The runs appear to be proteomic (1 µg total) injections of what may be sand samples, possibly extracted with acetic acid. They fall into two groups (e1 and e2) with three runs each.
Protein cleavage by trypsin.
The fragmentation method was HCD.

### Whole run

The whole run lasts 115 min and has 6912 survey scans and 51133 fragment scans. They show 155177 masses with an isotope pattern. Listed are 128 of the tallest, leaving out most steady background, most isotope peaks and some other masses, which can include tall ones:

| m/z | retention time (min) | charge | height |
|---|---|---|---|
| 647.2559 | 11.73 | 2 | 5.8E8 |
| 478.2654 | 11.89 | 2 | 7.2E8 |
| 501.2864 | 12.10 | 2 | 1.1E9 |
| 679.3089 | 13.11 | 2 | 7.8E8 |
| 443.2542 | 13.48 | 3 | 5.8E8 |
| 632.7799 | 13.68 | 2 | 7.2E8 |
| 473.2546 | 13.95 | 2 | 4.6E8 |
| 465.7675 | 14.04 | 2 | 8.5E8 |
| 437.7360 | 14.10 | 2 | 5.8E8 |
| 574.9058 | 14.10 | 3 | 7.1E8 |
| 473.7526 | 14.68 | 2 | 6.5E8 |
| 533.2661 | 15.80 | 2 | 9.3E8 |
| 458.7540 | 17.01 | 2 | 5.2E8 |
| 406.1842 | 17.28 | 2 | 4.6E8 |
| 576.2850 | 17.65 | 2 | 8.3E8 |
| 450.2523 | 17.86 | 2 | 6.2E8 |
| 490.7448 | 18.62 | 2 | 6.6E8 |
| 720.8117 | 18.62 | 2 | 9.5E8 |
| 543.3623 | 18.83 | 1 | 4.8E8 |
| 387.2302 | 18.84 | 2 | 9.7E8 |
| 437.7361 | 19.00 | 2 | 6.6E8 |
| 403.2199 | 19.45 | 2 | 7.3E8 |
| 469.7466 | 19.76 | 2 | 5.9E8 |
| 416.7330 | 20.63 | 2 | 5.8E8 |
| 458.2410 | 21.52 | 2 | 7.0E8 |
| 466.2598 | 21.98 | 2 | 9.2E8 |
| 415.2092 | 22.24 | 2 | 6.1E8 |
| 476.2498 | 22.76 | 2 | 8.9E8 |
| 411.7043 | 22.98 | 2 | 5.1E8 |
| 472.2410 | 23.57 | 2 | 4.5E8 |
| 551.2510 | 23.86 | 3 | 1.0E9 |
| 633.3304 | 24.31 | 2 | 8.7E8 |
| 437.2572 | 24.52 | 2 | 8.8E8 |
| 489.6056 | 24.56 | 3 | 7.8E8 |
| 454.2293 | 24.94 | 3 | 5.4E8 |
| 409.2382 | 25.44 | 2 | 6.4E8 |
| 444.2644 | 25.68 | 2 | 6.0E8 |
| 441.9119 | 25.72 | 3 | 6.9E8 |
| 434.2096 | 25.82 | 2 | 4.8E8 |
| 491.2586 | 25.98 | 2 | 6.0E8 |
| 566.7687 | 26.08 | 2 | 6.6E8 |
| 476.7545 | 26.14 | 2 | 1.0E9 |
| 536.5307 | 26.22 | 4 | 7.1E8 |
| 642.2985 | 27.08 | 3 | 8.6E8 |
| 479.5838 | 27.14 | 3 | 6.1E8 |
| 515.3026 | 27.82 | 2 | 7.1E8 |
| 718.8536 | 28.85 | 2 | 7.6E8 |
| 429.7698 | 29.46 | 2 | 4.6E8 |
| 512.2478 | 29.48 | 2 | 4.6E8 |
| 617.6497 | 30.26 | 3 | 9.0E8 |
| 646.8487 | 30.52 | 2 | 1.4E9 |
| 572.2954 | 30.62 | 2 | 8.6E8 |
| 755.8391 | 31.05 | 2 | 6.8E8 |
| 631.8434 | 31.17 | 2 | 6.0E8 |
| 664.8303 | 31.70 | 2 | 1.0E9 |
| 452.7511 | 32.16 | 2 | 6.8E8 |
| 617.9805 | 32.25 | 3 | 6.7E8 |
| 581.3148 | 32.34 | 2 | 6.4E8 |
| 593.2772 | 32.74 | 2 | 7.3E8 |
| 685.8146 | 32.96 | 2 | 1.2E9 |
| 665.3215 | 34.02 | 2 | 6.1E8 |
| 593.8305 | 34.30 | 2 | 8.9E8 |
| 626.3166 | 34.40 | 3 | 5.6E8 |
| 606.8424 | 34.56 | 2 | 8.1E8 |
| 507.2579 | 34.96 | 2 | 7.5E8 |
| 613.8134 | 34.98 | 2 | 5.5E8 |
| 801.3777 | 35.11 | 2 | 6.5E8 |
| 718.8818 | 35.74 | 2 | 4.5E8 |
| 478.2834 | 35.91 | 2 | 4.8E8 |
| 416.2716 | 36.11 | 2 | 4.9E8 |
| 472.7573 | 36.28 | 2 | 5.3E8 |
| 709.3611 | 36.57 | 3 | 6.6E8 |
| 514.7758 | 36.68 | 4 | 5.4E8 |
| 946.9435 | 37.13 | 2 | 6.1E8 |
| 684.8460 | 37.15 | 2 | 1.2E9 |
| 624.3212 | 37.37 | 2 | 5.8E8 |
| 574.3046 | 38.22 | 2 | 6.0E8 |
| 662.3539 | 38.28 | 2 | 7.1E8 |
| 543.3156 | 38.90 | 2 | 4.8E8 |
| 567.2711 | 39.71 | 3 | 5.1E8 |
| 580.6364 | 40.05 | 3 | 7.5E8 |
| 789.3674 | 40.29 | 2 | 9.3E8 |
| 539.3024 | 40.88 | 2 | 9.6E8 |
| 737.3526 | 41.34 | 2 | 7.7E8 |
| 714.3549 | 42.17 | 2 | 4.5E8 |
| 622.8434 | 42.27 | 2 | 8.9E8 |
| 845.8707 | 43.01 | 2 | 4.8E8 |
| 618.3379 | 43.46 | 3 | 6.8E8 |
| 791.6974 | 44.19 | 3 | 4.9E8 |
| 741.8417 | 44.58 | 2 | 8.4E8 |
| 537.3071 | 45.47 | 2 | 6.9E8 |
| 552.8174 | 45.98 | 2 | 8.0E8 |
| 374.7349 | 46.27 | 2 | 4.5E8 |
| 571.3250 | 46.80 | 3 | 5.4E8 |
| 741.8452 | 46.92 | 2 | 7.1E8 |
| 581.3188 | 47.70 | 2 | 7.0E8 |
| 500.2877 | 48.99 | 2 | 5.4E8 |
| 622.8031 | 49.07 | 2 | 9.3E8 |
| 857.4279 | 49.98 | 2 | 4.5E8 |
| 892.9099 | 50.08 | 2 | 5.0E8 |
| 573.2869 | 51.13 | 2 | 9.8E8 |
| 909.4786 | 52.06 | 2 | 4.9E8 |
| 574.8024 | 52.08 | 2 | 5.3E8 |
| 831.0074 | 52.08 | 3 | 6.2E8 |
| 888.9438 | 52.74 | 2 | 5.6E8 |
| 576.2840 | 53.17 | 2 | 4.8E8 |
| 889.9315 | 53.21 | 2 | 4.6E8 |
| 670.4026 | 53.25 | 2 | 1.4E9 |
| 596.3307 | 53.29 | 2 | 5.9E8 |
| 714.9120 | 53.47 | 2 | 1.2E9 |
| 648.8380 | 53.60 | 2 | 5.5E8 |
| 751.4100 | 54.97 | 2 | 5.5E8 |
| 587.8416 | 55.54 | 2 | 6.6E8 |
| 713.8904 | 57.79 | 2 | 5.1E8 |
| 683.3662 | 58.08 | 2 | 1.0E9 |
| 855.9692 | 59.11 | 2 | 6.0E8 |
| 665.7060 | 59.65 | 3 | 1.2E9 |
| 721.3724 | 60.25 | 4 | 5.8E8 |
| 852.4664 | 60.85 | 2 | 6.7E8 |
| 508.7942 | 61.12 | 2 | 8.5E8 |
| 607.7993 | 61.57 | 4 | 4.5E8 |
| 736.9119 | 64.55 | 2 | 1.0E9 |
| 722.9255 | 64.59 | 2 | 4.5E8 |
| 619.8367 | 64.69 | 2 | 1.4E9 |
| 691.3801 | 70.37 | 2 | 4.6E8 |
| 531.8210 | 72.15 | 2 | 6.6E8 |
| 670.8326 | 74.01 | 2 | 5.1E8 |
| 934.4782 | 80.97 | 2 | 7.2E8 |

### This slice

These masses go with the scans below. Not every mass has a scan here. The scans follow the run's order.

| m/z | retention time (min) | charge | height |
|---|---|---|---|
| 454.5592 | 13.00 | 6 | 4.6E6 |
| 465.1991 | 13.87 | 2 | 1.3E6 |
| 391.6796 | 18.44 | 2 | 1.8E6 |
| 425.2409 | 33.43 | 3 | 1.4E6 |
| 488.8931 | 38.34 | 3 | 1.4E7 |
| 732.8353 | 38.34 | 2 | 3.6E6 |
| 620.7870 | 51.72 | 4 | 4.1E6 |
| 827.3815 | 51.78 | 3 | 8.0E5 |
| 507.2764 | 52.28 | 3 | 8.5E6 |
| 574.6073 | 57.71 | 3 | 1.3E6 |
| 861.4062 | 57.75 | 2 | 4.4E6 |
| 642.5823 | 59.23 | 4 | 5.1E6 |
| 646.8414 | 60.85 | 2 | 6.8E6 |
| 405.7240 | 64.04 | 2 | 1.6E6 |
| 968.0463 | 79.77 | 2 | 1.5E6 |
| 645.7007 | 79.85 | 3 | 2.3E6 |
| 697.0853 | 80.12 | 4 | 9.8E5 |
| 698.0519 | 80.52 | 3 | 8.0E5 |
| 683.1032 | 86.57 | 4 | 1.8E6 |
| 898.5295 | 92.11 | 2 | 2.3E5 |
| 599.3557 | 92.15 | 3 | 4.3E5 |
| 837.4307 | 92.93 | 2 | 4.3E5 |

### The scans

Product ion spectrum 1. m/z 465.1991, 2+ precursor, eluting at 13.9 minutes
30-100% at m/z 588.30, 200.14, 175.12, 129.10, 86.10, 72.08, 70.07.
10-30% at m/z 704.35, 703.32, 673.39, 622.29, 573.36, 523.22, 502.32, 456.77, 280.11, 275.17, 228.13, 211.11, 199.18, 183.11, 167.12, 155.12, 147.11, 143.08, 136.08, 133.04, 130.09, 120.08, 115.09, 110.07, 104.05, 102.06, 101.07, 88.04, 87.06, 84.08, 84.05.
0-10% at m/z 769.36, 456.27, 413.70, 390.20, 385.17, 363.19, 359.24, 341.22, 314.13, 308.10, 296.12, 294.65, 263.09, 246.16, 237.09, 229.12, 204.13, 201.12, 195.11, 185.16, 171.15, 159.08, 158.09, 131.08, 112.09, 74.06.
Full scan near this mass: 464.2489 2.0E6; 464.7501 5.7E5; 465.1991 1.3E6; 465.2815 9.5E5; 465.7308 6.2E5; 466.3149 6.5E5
What each peak is:
147.11,y1 +K
363.19,y3 +SE
523.22,y4 +C(+57.02)
622.29,y5 +V
769.36,y6 +F
308.10,b2 +C(+57.02)F
129.10,y1-H2O
130.09,y1-NH3
133.04,a1
280.11,a2
72.08,imm. V
84.05,imm. E-H2O
84.08,imm. K-NH3
102.06,imm. E
120.08,imm. F
Top candidate: C(+57.02)FVC(+57.02)SEK
Match confidence: 99%
Close rivals: none in contention

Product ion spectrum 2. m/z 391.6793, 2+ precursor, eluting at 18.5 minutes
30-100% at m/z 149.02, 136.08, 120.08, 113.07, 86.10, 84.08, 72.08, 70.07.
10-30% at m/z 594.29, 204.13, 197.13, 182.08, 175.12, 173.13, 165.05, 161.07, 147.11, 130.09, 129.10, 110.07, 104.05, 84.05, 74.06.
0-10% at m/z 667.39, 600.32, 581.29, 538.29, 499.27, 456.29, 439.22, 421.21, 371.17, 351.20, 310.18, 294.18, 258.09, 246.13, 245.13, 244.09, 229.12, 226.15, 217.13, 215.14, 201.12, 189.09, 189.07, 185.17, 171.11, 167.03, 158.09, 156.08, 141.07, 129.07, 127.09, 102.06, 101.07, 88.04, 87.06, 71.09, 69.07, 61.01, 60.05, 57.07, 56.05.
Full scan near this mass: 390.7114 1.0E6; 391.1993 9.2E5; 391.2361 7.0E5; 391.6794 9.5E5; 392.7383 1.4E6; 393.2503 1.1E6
What each peak is:
147.11,y1 +K
204.13,y2 +G
351.20,y3 +F
594.29,y6 +GAD
189.07,b2 +GM
129.10,y1-H2O
130.09,y1-NH3
161.07,a2
84.08,imm. K-NH3
88.04,imm. D
104.05,imm. M
120.08,imm. F
Top candidate: GMGADFGK
Match confidence: 95%
Close rivals: none in contention

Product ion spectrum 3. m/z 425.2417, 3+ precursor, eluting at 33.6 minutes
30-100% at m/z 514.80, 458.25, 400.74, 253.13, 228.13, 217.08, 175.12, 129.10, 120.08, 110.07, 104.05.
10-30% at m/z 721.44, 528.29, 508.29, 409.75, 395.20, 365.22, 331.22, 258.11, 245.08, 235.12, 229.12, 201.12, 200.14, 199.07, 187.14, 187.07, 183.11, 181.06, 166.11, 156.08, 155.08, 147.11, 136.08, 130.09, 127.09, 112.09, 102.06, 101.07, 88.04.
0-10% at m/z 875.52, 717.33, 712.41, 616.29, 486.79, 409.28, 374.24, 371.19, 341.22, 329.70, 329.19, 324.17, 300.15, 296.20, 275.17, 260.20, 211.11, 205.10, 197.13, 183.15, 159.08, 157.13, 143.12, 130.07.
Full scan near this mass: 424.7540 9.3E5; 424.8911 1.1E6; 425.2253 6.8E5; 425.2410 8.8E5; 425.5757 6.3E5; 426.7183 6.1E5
What each peak is:
147.11,y1 +K
275.17,y3 +GA
374.24,y4 +V
721.44,y7 +PIH
409.75,y8++ +P
875.52,y9 +G
486.79,y10++ +P
205.10,b2 +FG
129.10,y1-H2O
130.09,y1-NH3
200.14,y2-H2O
201.12,y2-NH3
228.13,internal-VGA
110.07,imm. H
120.08,imm. F
Top candidate: FGPPGPPIHVGAK
Match confidence: 99%
Close rivals: none in contention

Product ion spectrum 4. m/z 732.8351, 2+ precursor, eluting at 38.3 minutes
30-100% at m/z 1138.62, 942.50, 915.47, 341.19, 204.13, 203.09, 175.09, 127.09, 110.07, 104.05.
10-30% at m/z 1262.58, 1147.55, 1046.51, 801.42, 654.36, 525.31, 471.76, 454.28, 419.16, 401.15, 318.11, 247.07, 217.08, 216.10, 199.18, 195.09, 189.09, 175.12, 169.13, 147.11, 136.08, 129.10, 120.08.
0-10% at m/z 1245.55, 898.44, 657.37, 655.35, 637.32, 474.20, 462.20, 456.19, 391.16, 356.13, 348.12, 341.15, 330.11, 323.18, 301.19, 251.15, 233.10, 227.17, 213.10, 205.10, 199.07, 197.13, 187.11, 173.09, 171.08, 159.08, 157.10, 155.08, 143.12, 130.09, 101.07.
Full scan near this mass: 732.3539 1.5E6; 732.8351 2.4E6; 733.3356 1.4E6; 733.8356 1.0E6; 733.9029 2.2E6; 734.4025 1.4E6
What each peak is:
147.11,y1 +K
204.13,y2 +G
341.19,y3 +H
454.28,y4 +L
525.31,y5 +A
654.36,y6 +E
801.42,y7 +F
915.47,y8 +N
1046.51,y9 +M
1262.58,y11 +DT
203.09,b2 +AM
318.11,b3 +D
419.16,b4 +T
129.10,y1-H2O
130.09,y1-NH3
187.11,y2-NH3
323.18,y3-H2O
898.44,y8-NH3
1245.55,y11-NH3
401.15,b4-H2O
175.09,a2
391.16,a4
189.09,internal-DT-CO
195.09,internal-HG
199.07,internal-DT-H2O
205.10,internal-TM-CO
217.08,internal-DT
233.10,internal-TM
247.07,internal-MD
251.15,internal-LH
330.11,internal-MDT-H2O
348.12,internal-MDT
462.20,internal-NFEA
104.05,imm. M
110.07,imm. H
120.08,imm. F
Top candidate: AMDTMNFEALHGK
Match confidence: 99%
Close rivals: none in contention

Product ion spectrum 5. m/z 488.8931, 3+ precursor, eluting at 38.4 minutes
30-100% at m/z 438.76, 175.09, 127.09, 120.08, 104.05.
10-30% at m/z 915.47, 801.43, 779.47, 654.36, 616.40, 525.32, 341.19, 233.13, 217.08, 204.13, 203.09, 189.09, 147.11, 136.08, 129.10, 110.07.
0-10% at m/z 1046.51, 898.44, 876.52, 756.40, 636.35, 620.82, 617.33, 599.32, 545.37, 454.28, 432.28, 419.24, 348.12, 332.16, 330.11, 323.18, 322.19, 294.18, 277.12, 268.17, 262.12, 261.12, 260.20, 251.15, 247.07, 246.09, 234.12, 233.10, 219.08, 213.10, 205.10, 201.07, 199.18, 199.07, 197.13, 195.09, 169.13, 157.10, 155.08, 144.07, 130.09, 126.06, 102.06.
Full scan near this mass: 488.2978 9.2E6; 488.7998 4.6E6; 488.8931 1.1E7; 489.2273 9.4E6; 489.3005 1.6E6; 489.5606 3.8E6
Same neutral mass as scan 4, at another charge and at about the same time. The peaks in common include that scan's y2, y3, y4, y5, y6, y7, y8 and y9.
What each peak is:
147.11,y1 +K
204.13,y2 +G
341.19,y3 +H
454.28,y4 +L
525.32,y5 +A
654.36,y6 +E
801.43,y7 +F
915.47,y8 +N
1046.51,y9 +M
203.09,b2 +AM
129.10,y1-H2O
130.09,y1-NH3
323.18,y3-H2O
636.35,y6-H2O
898.44,y8-NH3
175.09,a2
189.09,internal-DT-CO
195.09,internal-HG
199.07,internal-DT-H2O
205.10,internal-TM-CO
217.08,internal-DT
219.08,internal-MD-CO
233.10,internal-TM
234.12,internal-NF-CO
246.09,internal-MN
247.07,internal-MD
251.15,internal-LH
262.12,internal-NF
277.12,internal-FE
322.19,internal-ALH
102.06,imm. E
104.05,imm. M
110.07,imm. H
120.08,imm. F
Top candidate: AMDTMNFEALHGK
Match confidence: 99%
Close rivals: none in contention

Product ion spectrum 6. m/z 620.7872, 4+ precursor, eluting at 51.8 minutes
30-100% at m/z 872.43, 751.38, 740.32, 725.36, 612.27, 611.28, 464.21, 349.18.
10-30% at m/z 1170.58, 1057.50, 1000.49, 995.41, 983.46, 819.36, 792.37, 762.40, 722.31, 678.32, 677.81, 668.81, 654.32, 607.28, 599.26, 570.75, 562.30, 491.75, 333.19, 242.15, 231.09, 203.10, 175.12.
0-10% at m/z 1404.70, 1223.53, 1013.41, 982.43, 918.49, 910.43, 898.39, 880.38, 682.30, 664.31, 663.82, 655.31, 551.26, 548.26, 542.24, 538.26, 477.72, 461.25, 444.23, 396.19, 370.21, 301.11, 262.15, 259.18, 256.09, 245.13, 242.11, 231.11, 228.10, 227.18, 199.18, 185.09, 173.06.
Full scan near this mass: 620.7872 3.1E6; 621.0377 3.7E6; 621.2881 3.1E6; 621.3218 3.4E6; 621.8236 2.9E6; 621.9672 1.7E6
What each peak is:
175.12,y1 +R
262.15,y2 +S
349.18,y3 +S
464.21,y4 +D
611.28,y5 +F
740.32,y6 +E
898.39,y8 +GT
173.06,b2 +GD
301.11,b3 +Q
551.26,b5 +LH
682.30,b6 +M
819.36,b7 +H
542.24,b9++ +YT
570.75,b10++ +G
677.81,b12++ +TL
245.13,y2-NH3
722.31,y6-H2O
880.38,y8-H2O
995.41,y9-H2O
396.19,b4-H2O
1223.53,b11-H2O
612.27,b11-H2O++
668.81,b12-H2O++
199.18,internal-LL-CO
227.18,internal-LL
678.32,b12++ iso1
Top candidate: GDQLHMHYTGTLLDGTEFDSSR
Match confidence: 99%
Close rivals: none in contention
Apparently also in the isolation window: AGIQFYTQWK (2+), giving b3 242.15, y2 333.19, b4 370.21, y3 461.25, y4 562.30, y5 725.36, y6 872.43, y7 1000.49

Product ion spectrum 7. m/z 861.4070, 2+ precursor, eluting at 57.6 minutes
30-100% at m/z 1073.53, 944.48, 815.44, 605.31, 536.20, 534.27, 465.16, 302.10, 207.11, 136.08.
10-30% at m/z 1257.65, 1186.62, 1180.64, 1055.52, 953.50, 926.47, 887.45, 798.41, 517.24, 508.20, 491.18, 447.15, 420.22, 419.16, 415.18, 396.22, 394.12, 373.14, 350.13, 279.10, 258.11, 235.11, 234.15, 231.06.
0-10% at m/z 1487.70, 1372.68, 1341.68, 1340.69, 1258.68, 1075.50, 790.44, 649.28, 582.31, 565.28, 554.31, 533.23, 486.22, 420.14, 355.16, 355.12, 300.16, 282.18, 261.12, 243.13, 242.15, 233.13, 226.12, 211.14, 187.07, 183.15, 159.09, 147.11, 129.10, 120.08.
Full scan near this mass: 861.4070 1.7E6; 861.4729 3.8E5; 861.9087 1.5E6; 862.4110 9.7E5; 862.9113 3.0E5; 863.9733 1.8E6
What each peak is:
147.11,y1 +K
234.15,y2 +S
420.22,y3 +W
534.27,y4 +N
605.31,y5 +A
815.44,y7 +PL
944.48,y8 +E
1073.53,y9 +E
1186.62,y10 +I
1257.65,y11 +A
1372.68,y12 +D
1487.70,y13 +D
235.11,b2 +AY
350.13,b3 +D
465.16,b4 +D
536.20,b5 +A
649.28,b6 +I
129.10,y1-H2O
517.24,y4-NH3
798.41,y7-NH3
926.47,y8-H2O
1055.52,y9-H2O
447.15,b4-H2O
207.11,a2
508.20,a5
183.15,internal-PL-CO
187.07,internal-DA
211.14,internal-PL
231.06,internal-DD
243.13,internal-IE
279.10,internal-YD
282.18,internal-PLA
300.16,internal-DAI
302.10,internal-DDA
394.12,internal-YDD
396.22,internal-PLAN
415.18,internal-DDAI
582.31,internal-PLANW
136.08,imm. Y
159.09,imm. W
Top candidate: AYDDAIEEPLANWSK
Match confidence: 99%
Close rivals: none in contention

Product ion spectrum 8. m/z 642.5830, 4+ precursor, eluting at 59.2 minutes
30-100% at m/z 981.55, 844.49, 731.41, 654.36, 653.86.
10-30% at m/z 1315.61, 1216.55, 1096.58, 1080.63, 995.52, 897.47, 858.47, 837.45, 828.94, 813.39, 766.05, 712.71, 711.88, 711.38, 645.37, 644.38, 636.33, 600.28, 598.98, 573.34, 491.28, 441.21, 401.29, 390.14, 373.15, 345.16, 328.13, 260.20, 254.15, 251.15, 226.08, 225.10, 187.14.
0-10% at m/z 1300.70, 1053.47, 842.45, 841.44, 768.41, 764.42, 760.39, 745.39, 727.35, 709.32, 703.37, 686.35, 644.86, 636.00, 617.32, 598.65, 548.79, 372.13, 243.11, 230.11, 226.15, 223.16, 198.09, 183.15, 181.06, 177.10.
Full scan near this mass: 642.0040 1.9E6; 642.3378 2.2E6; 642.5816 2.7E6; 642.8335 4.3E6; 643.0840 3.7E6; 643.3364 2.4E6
What each peak is:
401.29,y3 +LLR
573.34,y5 +GD
644.38,y6 +A
731.41,y7 +S
844.49,y8 +L
981.55,y9 +H
491.28,y9++
1080.63,y10 +V
1300.70,y12 +GY
764.42,y14++ +NL
828.94,y15++ +E
897.47,y16++ +H
598.65,y16+++
712.71,y19+++ +TQI
766.05,y20+++ +C(+57.02)
254.15,b3-H2O
223.16,internal-IH-CO
230.11,internal-TQ
251.15,internal-IH
598.98,y16+++ iso1
Top candidate: GTIC(+57.02)TQIHENLGYVHLSAGDLLR
Match confidence: 99%
Close rivals: none in contention
Apparently also in the isolation window: QNFLDPLTHLQNNELK (3+), giving b2 243.11, y2 260.20, y5 617.32, y6 745.39, y7 858.47, y8 995.52, y9 1096.58

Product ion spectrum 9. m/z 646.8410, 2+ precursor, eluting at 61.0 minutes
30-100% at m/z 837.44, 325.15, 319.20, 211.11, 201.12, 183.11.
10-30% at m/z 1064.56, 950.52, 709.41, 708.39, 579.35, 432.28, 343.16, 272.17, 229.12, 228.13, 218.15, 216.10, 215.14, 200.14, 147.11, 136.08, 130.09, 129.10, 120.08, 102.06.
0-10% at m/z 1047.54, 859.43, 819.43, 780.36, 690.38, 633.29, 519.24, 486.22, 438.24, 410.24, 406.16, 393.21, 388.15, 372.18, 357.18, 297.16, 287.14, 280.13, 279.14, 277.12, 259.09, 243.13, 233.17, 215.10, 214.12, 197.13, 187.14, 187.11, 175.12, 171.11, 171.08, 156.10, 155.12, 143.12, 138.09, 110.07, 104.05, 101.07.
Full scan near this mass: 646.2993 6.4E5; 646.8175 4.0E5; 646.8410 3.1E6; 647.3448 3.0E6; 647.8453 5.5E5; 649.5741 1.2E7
What each peak is:
147.11,y1 +K
218.15,y2 +A
319.20,y3 +T
432.28,y4 +I
579.35,y5 +F
708.39,y6 +E
837.44,y7 +E
950.52,y8 +L
1064.56,y9 +N
229.12,b2 +EV
343.16,b3 +N
129.10,y1-H2O
130.09,y1-NH3
200.14,y2-H2O
690.38,y6-H2O
819.43,y7-H2O
1047.54,y9-NH3
211.11,b2-H2O
325.15,b3-H2O
438.24,b4-H2O
102.06,a1
201.12,a2
187.14,internal-IT-CO
197.13,internal-IT-H2O
214.12,internal-VN
215.14,internal-IT
228.13,internal-NL
243.13,internal-LE
259.09,internal-EE
277.12,internal-EF
357.18,internal-NLE
388.15,internal-EEF-H2O
406.16,internal-EEF
486.22,internal-NLEE
519.24,internal-LEEF
120.08,imm. F
Top candidate: EVNLEEFITAK
Match confidence: 99%
Close rivals: none in contention

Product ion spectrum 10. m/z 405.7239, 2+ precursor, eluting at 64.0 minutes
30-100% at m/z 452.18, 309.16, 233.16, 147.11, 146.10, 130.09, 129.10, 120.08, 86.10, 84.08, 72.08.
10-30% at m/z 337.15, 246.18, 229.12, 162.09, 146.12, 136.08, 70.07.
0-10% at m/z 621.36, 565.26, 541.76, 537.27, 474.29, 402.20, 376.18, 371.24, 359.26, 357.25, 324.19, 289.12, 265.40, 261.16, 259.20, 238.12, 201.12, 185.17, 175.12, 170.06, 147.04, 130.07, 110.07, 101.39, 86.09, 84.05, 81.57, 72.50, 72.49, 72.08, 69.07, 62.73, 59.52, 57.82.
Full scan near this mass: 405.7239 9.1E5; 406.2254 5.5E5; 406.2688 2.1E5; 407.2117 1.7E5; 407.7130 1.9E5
What each peak is:
147.11,y1 +K
246.18,y2 +V
359.26,y3 +L
324.19,y6++ +NSS
452.18,b4
565.26,b5 +L
129.10,y1-H2O
130.09,y1-NH3
337.15,a3
201.12,internal-SL
72.08,imm. V
84.08,imm. K-NH3
86.10,imm. L/I
136.08,imm. Y
Top candidate: YNSSLVK
Match confidence: 80%
Close rivals: none in contention

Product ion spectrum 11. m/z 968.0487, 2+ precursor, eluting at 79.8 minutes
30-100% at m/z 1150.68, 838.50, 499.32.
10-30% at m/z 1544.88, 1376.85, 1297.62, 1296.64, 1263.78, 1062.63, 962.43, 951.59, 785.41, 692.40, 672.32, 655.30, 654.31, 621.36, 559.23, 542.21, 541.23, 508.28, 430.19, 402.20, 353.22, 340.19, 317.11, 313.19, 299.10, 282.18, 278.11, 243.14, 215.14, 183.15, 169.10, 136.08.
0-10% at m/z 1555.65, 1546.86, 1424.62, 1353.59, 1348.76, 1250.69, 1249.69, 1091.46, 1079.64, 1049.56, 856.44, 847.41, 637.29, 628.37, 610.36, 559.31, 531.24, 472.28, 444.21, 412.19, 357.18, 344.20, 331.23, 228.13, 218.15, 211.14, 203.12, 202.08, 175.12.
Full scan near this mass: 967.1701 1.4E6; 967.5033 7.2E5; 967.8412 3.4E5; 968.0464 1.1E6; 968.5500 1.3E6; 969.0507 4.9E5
What each peak is:
218.15,y2 +AK
331.23,y3 +L
499.32,y5 +PA
628.37,y6 +E
838.50,y8 +PL
951.59,y9 +L
1079.64,y10 +Q
1150.68,y11 +A
1263.78,y12 +L
1376.85,y13 +L
317.11,b3 +DSN
430.19,b4 +L
559.23,b5 +E
672.32,b6 +L
785.41,b7 +L
856.44,b8 +A
610.36,y6-H2O
1062.63,y10-NH3
299.10,b3-H2O
412.19,b4-H2O
541.23,b5-H2O
542.21,b5-NH3
654.31,b6-H2O
655.30,b6-NH3
402.20,a4
531.24,a5
169.10,internal-PA
183.15,internal-LP-CO
202.08,internal-SN
211.14,internal-LP
215.14,internal-LE-CO
228.13,internal-NL
243.14,internal-LE
282.18,internal-PAL
313.19,internal-LAQ
340.19,internal-PLE
353.22,internal-PALA
357.18,internal-NLE
444.21,internal-SNLE
508.28,internal-PLEPA
621.36,internal-PLEPAL
Top candidate: DSNLELLAQLPLEPALAK
Match confidence: 99%
Close rivals: none in contention

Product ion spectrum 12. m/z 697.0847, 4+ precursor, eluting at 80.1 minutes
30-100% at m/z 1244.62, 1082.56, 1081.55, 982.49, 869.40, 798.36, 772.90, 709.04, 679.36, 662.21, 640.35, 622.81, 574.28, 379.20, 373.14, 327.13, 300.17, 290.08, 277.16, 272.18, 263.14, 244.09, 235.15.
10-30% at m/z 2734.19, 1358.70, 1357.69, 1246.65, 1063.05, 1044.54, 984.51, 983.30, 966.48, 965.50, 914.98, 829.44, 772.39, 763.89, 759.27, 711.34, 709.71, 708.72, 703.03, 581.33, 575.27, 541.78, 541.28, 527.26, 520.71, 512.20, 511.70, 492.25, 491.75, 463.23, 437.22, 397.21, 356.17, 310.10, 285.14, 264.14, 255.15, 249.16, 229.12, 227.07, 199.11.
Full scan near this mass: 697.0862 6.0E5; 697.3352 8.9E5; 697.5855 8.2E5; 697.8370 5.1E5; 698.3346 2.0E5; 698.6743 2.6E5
What each peak is:
437.22,y3 +FDR
574.28,y4 +H
711.34,y5 +H
356.17,y5++
798.36,y6 +S
869.40,y7 +A
982.49,y8 +L
491.75,y8++
1081.55,y9 +V
541.28,y9++
1244.62,y10 +Y
622.81,y10++
1357.69,y11 +L
679.36,y11++
772.39,y12++ +W
914.98,y15++ +TAL
965.50,y16++ +T
708.72,y18+++ +PP
244.09,b2 +DQ
373.14,b3 +E
662.21,b5 +C(+57.02)E
759.27,b6 +P
763.89,y12-NH3++
227.07,b2-NH3
199.11,internal-PT
235.15,internal-YV-CO
249.16,internal-LY-CO
263.14,internal-YV
272.18,internal-LW-CO
277.16,internal-LY
285.14,internal-HF
290.08,internal-EC(+57.02)
300.17,internal-LW
397.21,internal-PPTT
463.23,internal-WLY
581.33,internal-PPTTAL
541.78,y9++ iso1
772.90,y12++ iso1
1358.70,y11 iso1
Top candidate: DQEC(+57.02)EPPTTALWLYVLASHHFDR
Match confidence: 99%
Close rivals: none in contention

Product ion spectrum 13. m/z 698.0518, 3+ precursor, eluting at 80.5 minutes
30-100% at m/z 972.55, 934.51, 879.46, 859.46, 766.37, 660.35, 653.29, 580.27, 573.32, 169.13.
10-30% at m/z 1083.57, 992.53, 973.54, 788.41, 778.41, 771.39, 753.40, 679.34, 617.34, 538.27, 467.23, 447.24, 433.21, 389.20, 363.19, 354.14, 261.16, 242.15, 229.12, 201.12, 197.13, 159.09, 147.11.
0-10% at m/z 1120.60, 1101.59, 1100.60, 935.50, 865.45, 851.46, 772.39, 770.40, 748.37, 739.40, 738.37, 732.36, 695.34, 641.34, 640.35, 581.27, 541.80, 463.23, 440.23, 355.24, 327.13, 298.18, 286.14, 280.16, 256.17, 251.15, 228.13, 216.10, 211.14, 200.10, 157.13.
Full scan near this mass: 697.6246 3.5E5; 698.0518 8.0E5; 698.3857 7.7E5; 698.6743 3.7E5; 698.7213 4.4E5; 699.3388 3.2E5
What each peak is:
147.11,y1 +K
363.19,y3 +SE
573.32,y5 +PL
660.35,y6 +S
788.41,y7 +Q
859.46,y8 +A
972.55,y9 +L
1100.60,y10 +Q
354.14,b3 +SEH
467.23,b4 +I
538.27,b5 +A
653.29,b6 +D
766.37,b7 +L
879.46,b8 +L
440.23,b8++
992.53,b9 +I
1120.60,b10 +Q
617.34,b11++ +L
770.40,y7-H2O
771.39,y7-NH3
1083.57,y10-NH3
541.80,y10-H2O++
748.37,b7-H2O
851.46,a8
200.10,internal-AQ
201.12,internal-LS
211.14,internal-PL
216.10,internal-QS
229.12,internal-DL
242.15,internal-IQ
251.15,internal-HI
280.16,internal-SPL-H2O
298.18,internal-SPL
355.24,internal-LIQ
Top candidate: SEHIADLLIQLAQSPLSEK
Match confidence: 99%
Close rivals: none in contention

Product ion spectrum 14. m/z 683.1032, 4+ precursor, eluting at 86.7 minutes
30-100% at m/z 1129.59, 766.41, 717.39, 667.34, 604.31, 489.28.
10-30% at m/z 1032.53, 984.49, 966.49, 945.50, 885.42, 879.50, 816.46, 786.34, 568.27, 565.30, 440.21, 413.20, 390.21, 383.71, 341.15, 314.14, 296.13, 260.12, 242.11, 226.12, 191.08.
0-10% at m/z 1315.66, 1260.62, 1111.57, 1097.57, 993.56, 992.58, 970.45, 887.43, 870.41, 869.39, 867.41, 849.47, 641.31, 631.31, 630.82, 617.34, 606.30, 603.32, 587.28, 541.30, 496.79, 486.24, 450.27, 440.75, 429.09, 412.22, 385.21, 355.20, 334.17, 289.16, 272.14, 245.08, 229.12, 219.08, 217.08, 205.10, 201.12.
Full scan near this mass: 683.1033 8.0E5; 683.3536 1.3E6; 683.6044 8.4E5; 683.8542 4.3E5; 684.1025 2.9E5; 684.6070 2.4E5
What each peak is:
289.16,y2 +NR
390.21,y3 +T
489.28,y4 +V
604.31,y5 +D
717.39,y6 +L
816.46,y7 +V
945.50,y8 +E
1032.53,y9 +S
1129.59,y10 +P
565.30,y10++
1260.62,y11 +M
630.82,y11++
219.08,b2 +SM
786.34,b7
885.42,b8 +V
984.49,b9 +V
1097.57,b10 +L
272.14,y2-NH3
587.28,y5-NH3
1111.57,y10-H2O
867.41,b8-H2O
191.08,a2
201.12,internal-LS
217.08,internal-SE
226.12,internal-PQ
229.12,internal-EV
242.11,internal-SAT-H2O
260.12,internal-SAT
296.13,internal-PSE-H2O
314.14,internal-PSE
341.15,internal-PQD
413.20,internal-PSEV
568.27,internal-PQDVQ
641.31,internal-PSEVLD
667.34,internal-PQDVQV
Top candidate: SMPQDVQVVLLSATMPSEVLDVTNR
Match confidence: 99%
Close rivals: none in contention

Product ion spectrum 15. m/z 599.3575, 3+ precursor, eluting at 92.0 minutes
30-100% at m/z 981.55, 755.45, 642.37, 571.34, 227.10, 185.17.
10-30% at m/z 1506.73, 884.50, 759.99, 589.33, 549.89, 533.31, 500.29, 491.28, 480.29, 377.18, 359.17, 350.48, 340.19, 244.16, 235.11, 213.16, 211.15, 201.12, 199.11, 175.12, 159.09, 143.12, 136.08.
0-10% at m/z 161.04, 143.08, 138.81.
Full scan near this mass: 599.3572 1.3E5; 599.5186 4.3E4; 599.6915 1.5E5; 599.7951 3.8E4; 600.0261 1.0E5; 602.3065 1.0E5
What each peak is:
175.12,y1 +R
571.34,y4 +PLW
642.37,y5 +A
755.45,y6 +L
884.50,y7 +E
981.55,y8 +P
491.28,y8++
213.16,b2 +VI
589.33,b6
185.17,a2
143.08,internal-AA
199.11,internal-PE-CO
211.15,internal-LP
227.10,internal-PE
235.11,internal-SF
340.19,internal-LPE
377.18,internal-AASF
159.09,imm. W
Top candidate: VIAASFILPELAPLWR
Match confidence: 99%
Close rivals: none in contention

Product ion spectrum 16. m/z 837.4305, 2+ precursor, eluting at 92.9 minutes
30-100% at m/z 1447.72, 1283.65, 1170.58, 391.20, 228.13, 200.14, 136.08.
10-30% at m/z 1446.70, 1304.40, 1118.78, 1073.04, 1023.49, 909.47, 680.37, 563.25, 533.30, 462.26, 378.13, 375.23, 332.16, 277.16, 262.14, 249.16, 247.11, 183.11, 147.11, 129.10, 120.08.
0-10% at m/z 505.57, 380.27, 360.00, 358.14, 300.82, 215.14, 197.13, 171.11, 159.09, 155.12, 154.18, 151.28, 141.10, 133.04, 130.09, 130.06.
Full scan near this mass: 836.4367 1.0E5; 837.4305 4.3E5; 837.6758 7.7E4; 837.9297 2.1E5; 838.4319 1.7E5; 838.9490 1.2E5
What each peak is:
147.11,y1 +K
262.14,y2 +D
375.23,y3 +L
462.26,y4 +S
533.30,y5 +A
680.37,y6 +F
1023.49,y9 +DDI
1170.58,y10 +F
1283.65,y11 +L
1446.70,y12 +Y
228.13,b2 +NL
391.20,b3 +Y
129.10,y1-H2O
130.09,y1-NH3
200.14,a2
249.16,internal-LY-CO
277.16,internal-LY
378.13,internal-FDD
120.08,imm. F
136.08,imm. Y
Top candidate: NLYLFDDIFASLDK
Match confidence: 99%
Close rivals: none in contention

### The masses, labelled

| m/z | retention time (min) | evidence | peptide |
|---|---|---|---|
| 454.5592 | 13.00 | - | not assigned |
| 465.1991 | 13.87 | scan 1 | C(+57.02)FVC(+57.02)SEK |
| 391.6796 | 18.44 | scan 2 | GMGADFGK |
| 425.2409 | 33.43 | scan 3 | FGPPGPPIHVGAK |
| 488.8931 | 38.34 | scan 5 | AMDTMNFEALHGK |
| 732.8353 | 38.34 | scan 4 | AMDTMNFEALHGK |
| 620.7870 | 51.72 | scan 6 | GDQLHMHYTGTLLDGTEFDSSR |
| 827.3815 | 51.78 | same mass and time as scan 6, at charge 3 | GDQLHMHYTGTLLDGTEFDSSR |
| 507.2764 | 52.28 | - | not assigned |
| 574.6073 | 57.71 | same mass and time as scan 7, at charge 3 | AYDDAIEEPLANWSK |
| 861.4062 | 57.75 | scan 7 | AYDDAIEEPLANWSK |
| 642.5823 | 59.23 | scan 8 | GTIC(+57.02)TQIHENLGYVHLSAGDLLR |
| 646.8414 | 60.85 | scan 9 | EVNLEEFITAK |
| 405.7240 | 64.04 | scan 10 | YNSSLVK (uncertain) |
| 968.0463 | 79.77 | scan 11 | DSNLELLAQLPLEPALAK |
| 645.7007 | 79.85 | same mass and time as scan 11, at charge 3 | DSNLELLAQLPLEPALAK |
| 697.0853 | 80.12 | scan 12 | DQEC(+57.02)EPPTTALWLYVLASHHFDR |
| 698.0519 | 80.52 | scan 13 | SEHIADLLIQLAQSPLSEK |
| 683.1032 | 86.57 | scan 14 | SMPQDVQVVLLSATMPSEVLDVTNR |
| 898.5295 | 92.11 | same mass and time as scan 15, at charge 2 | VIAASFILPELAPLWR |
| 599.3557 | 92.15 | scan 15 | VIAASFILPELAPLWR |
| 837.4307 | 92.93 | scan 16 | NLYLFDDIFASLDK |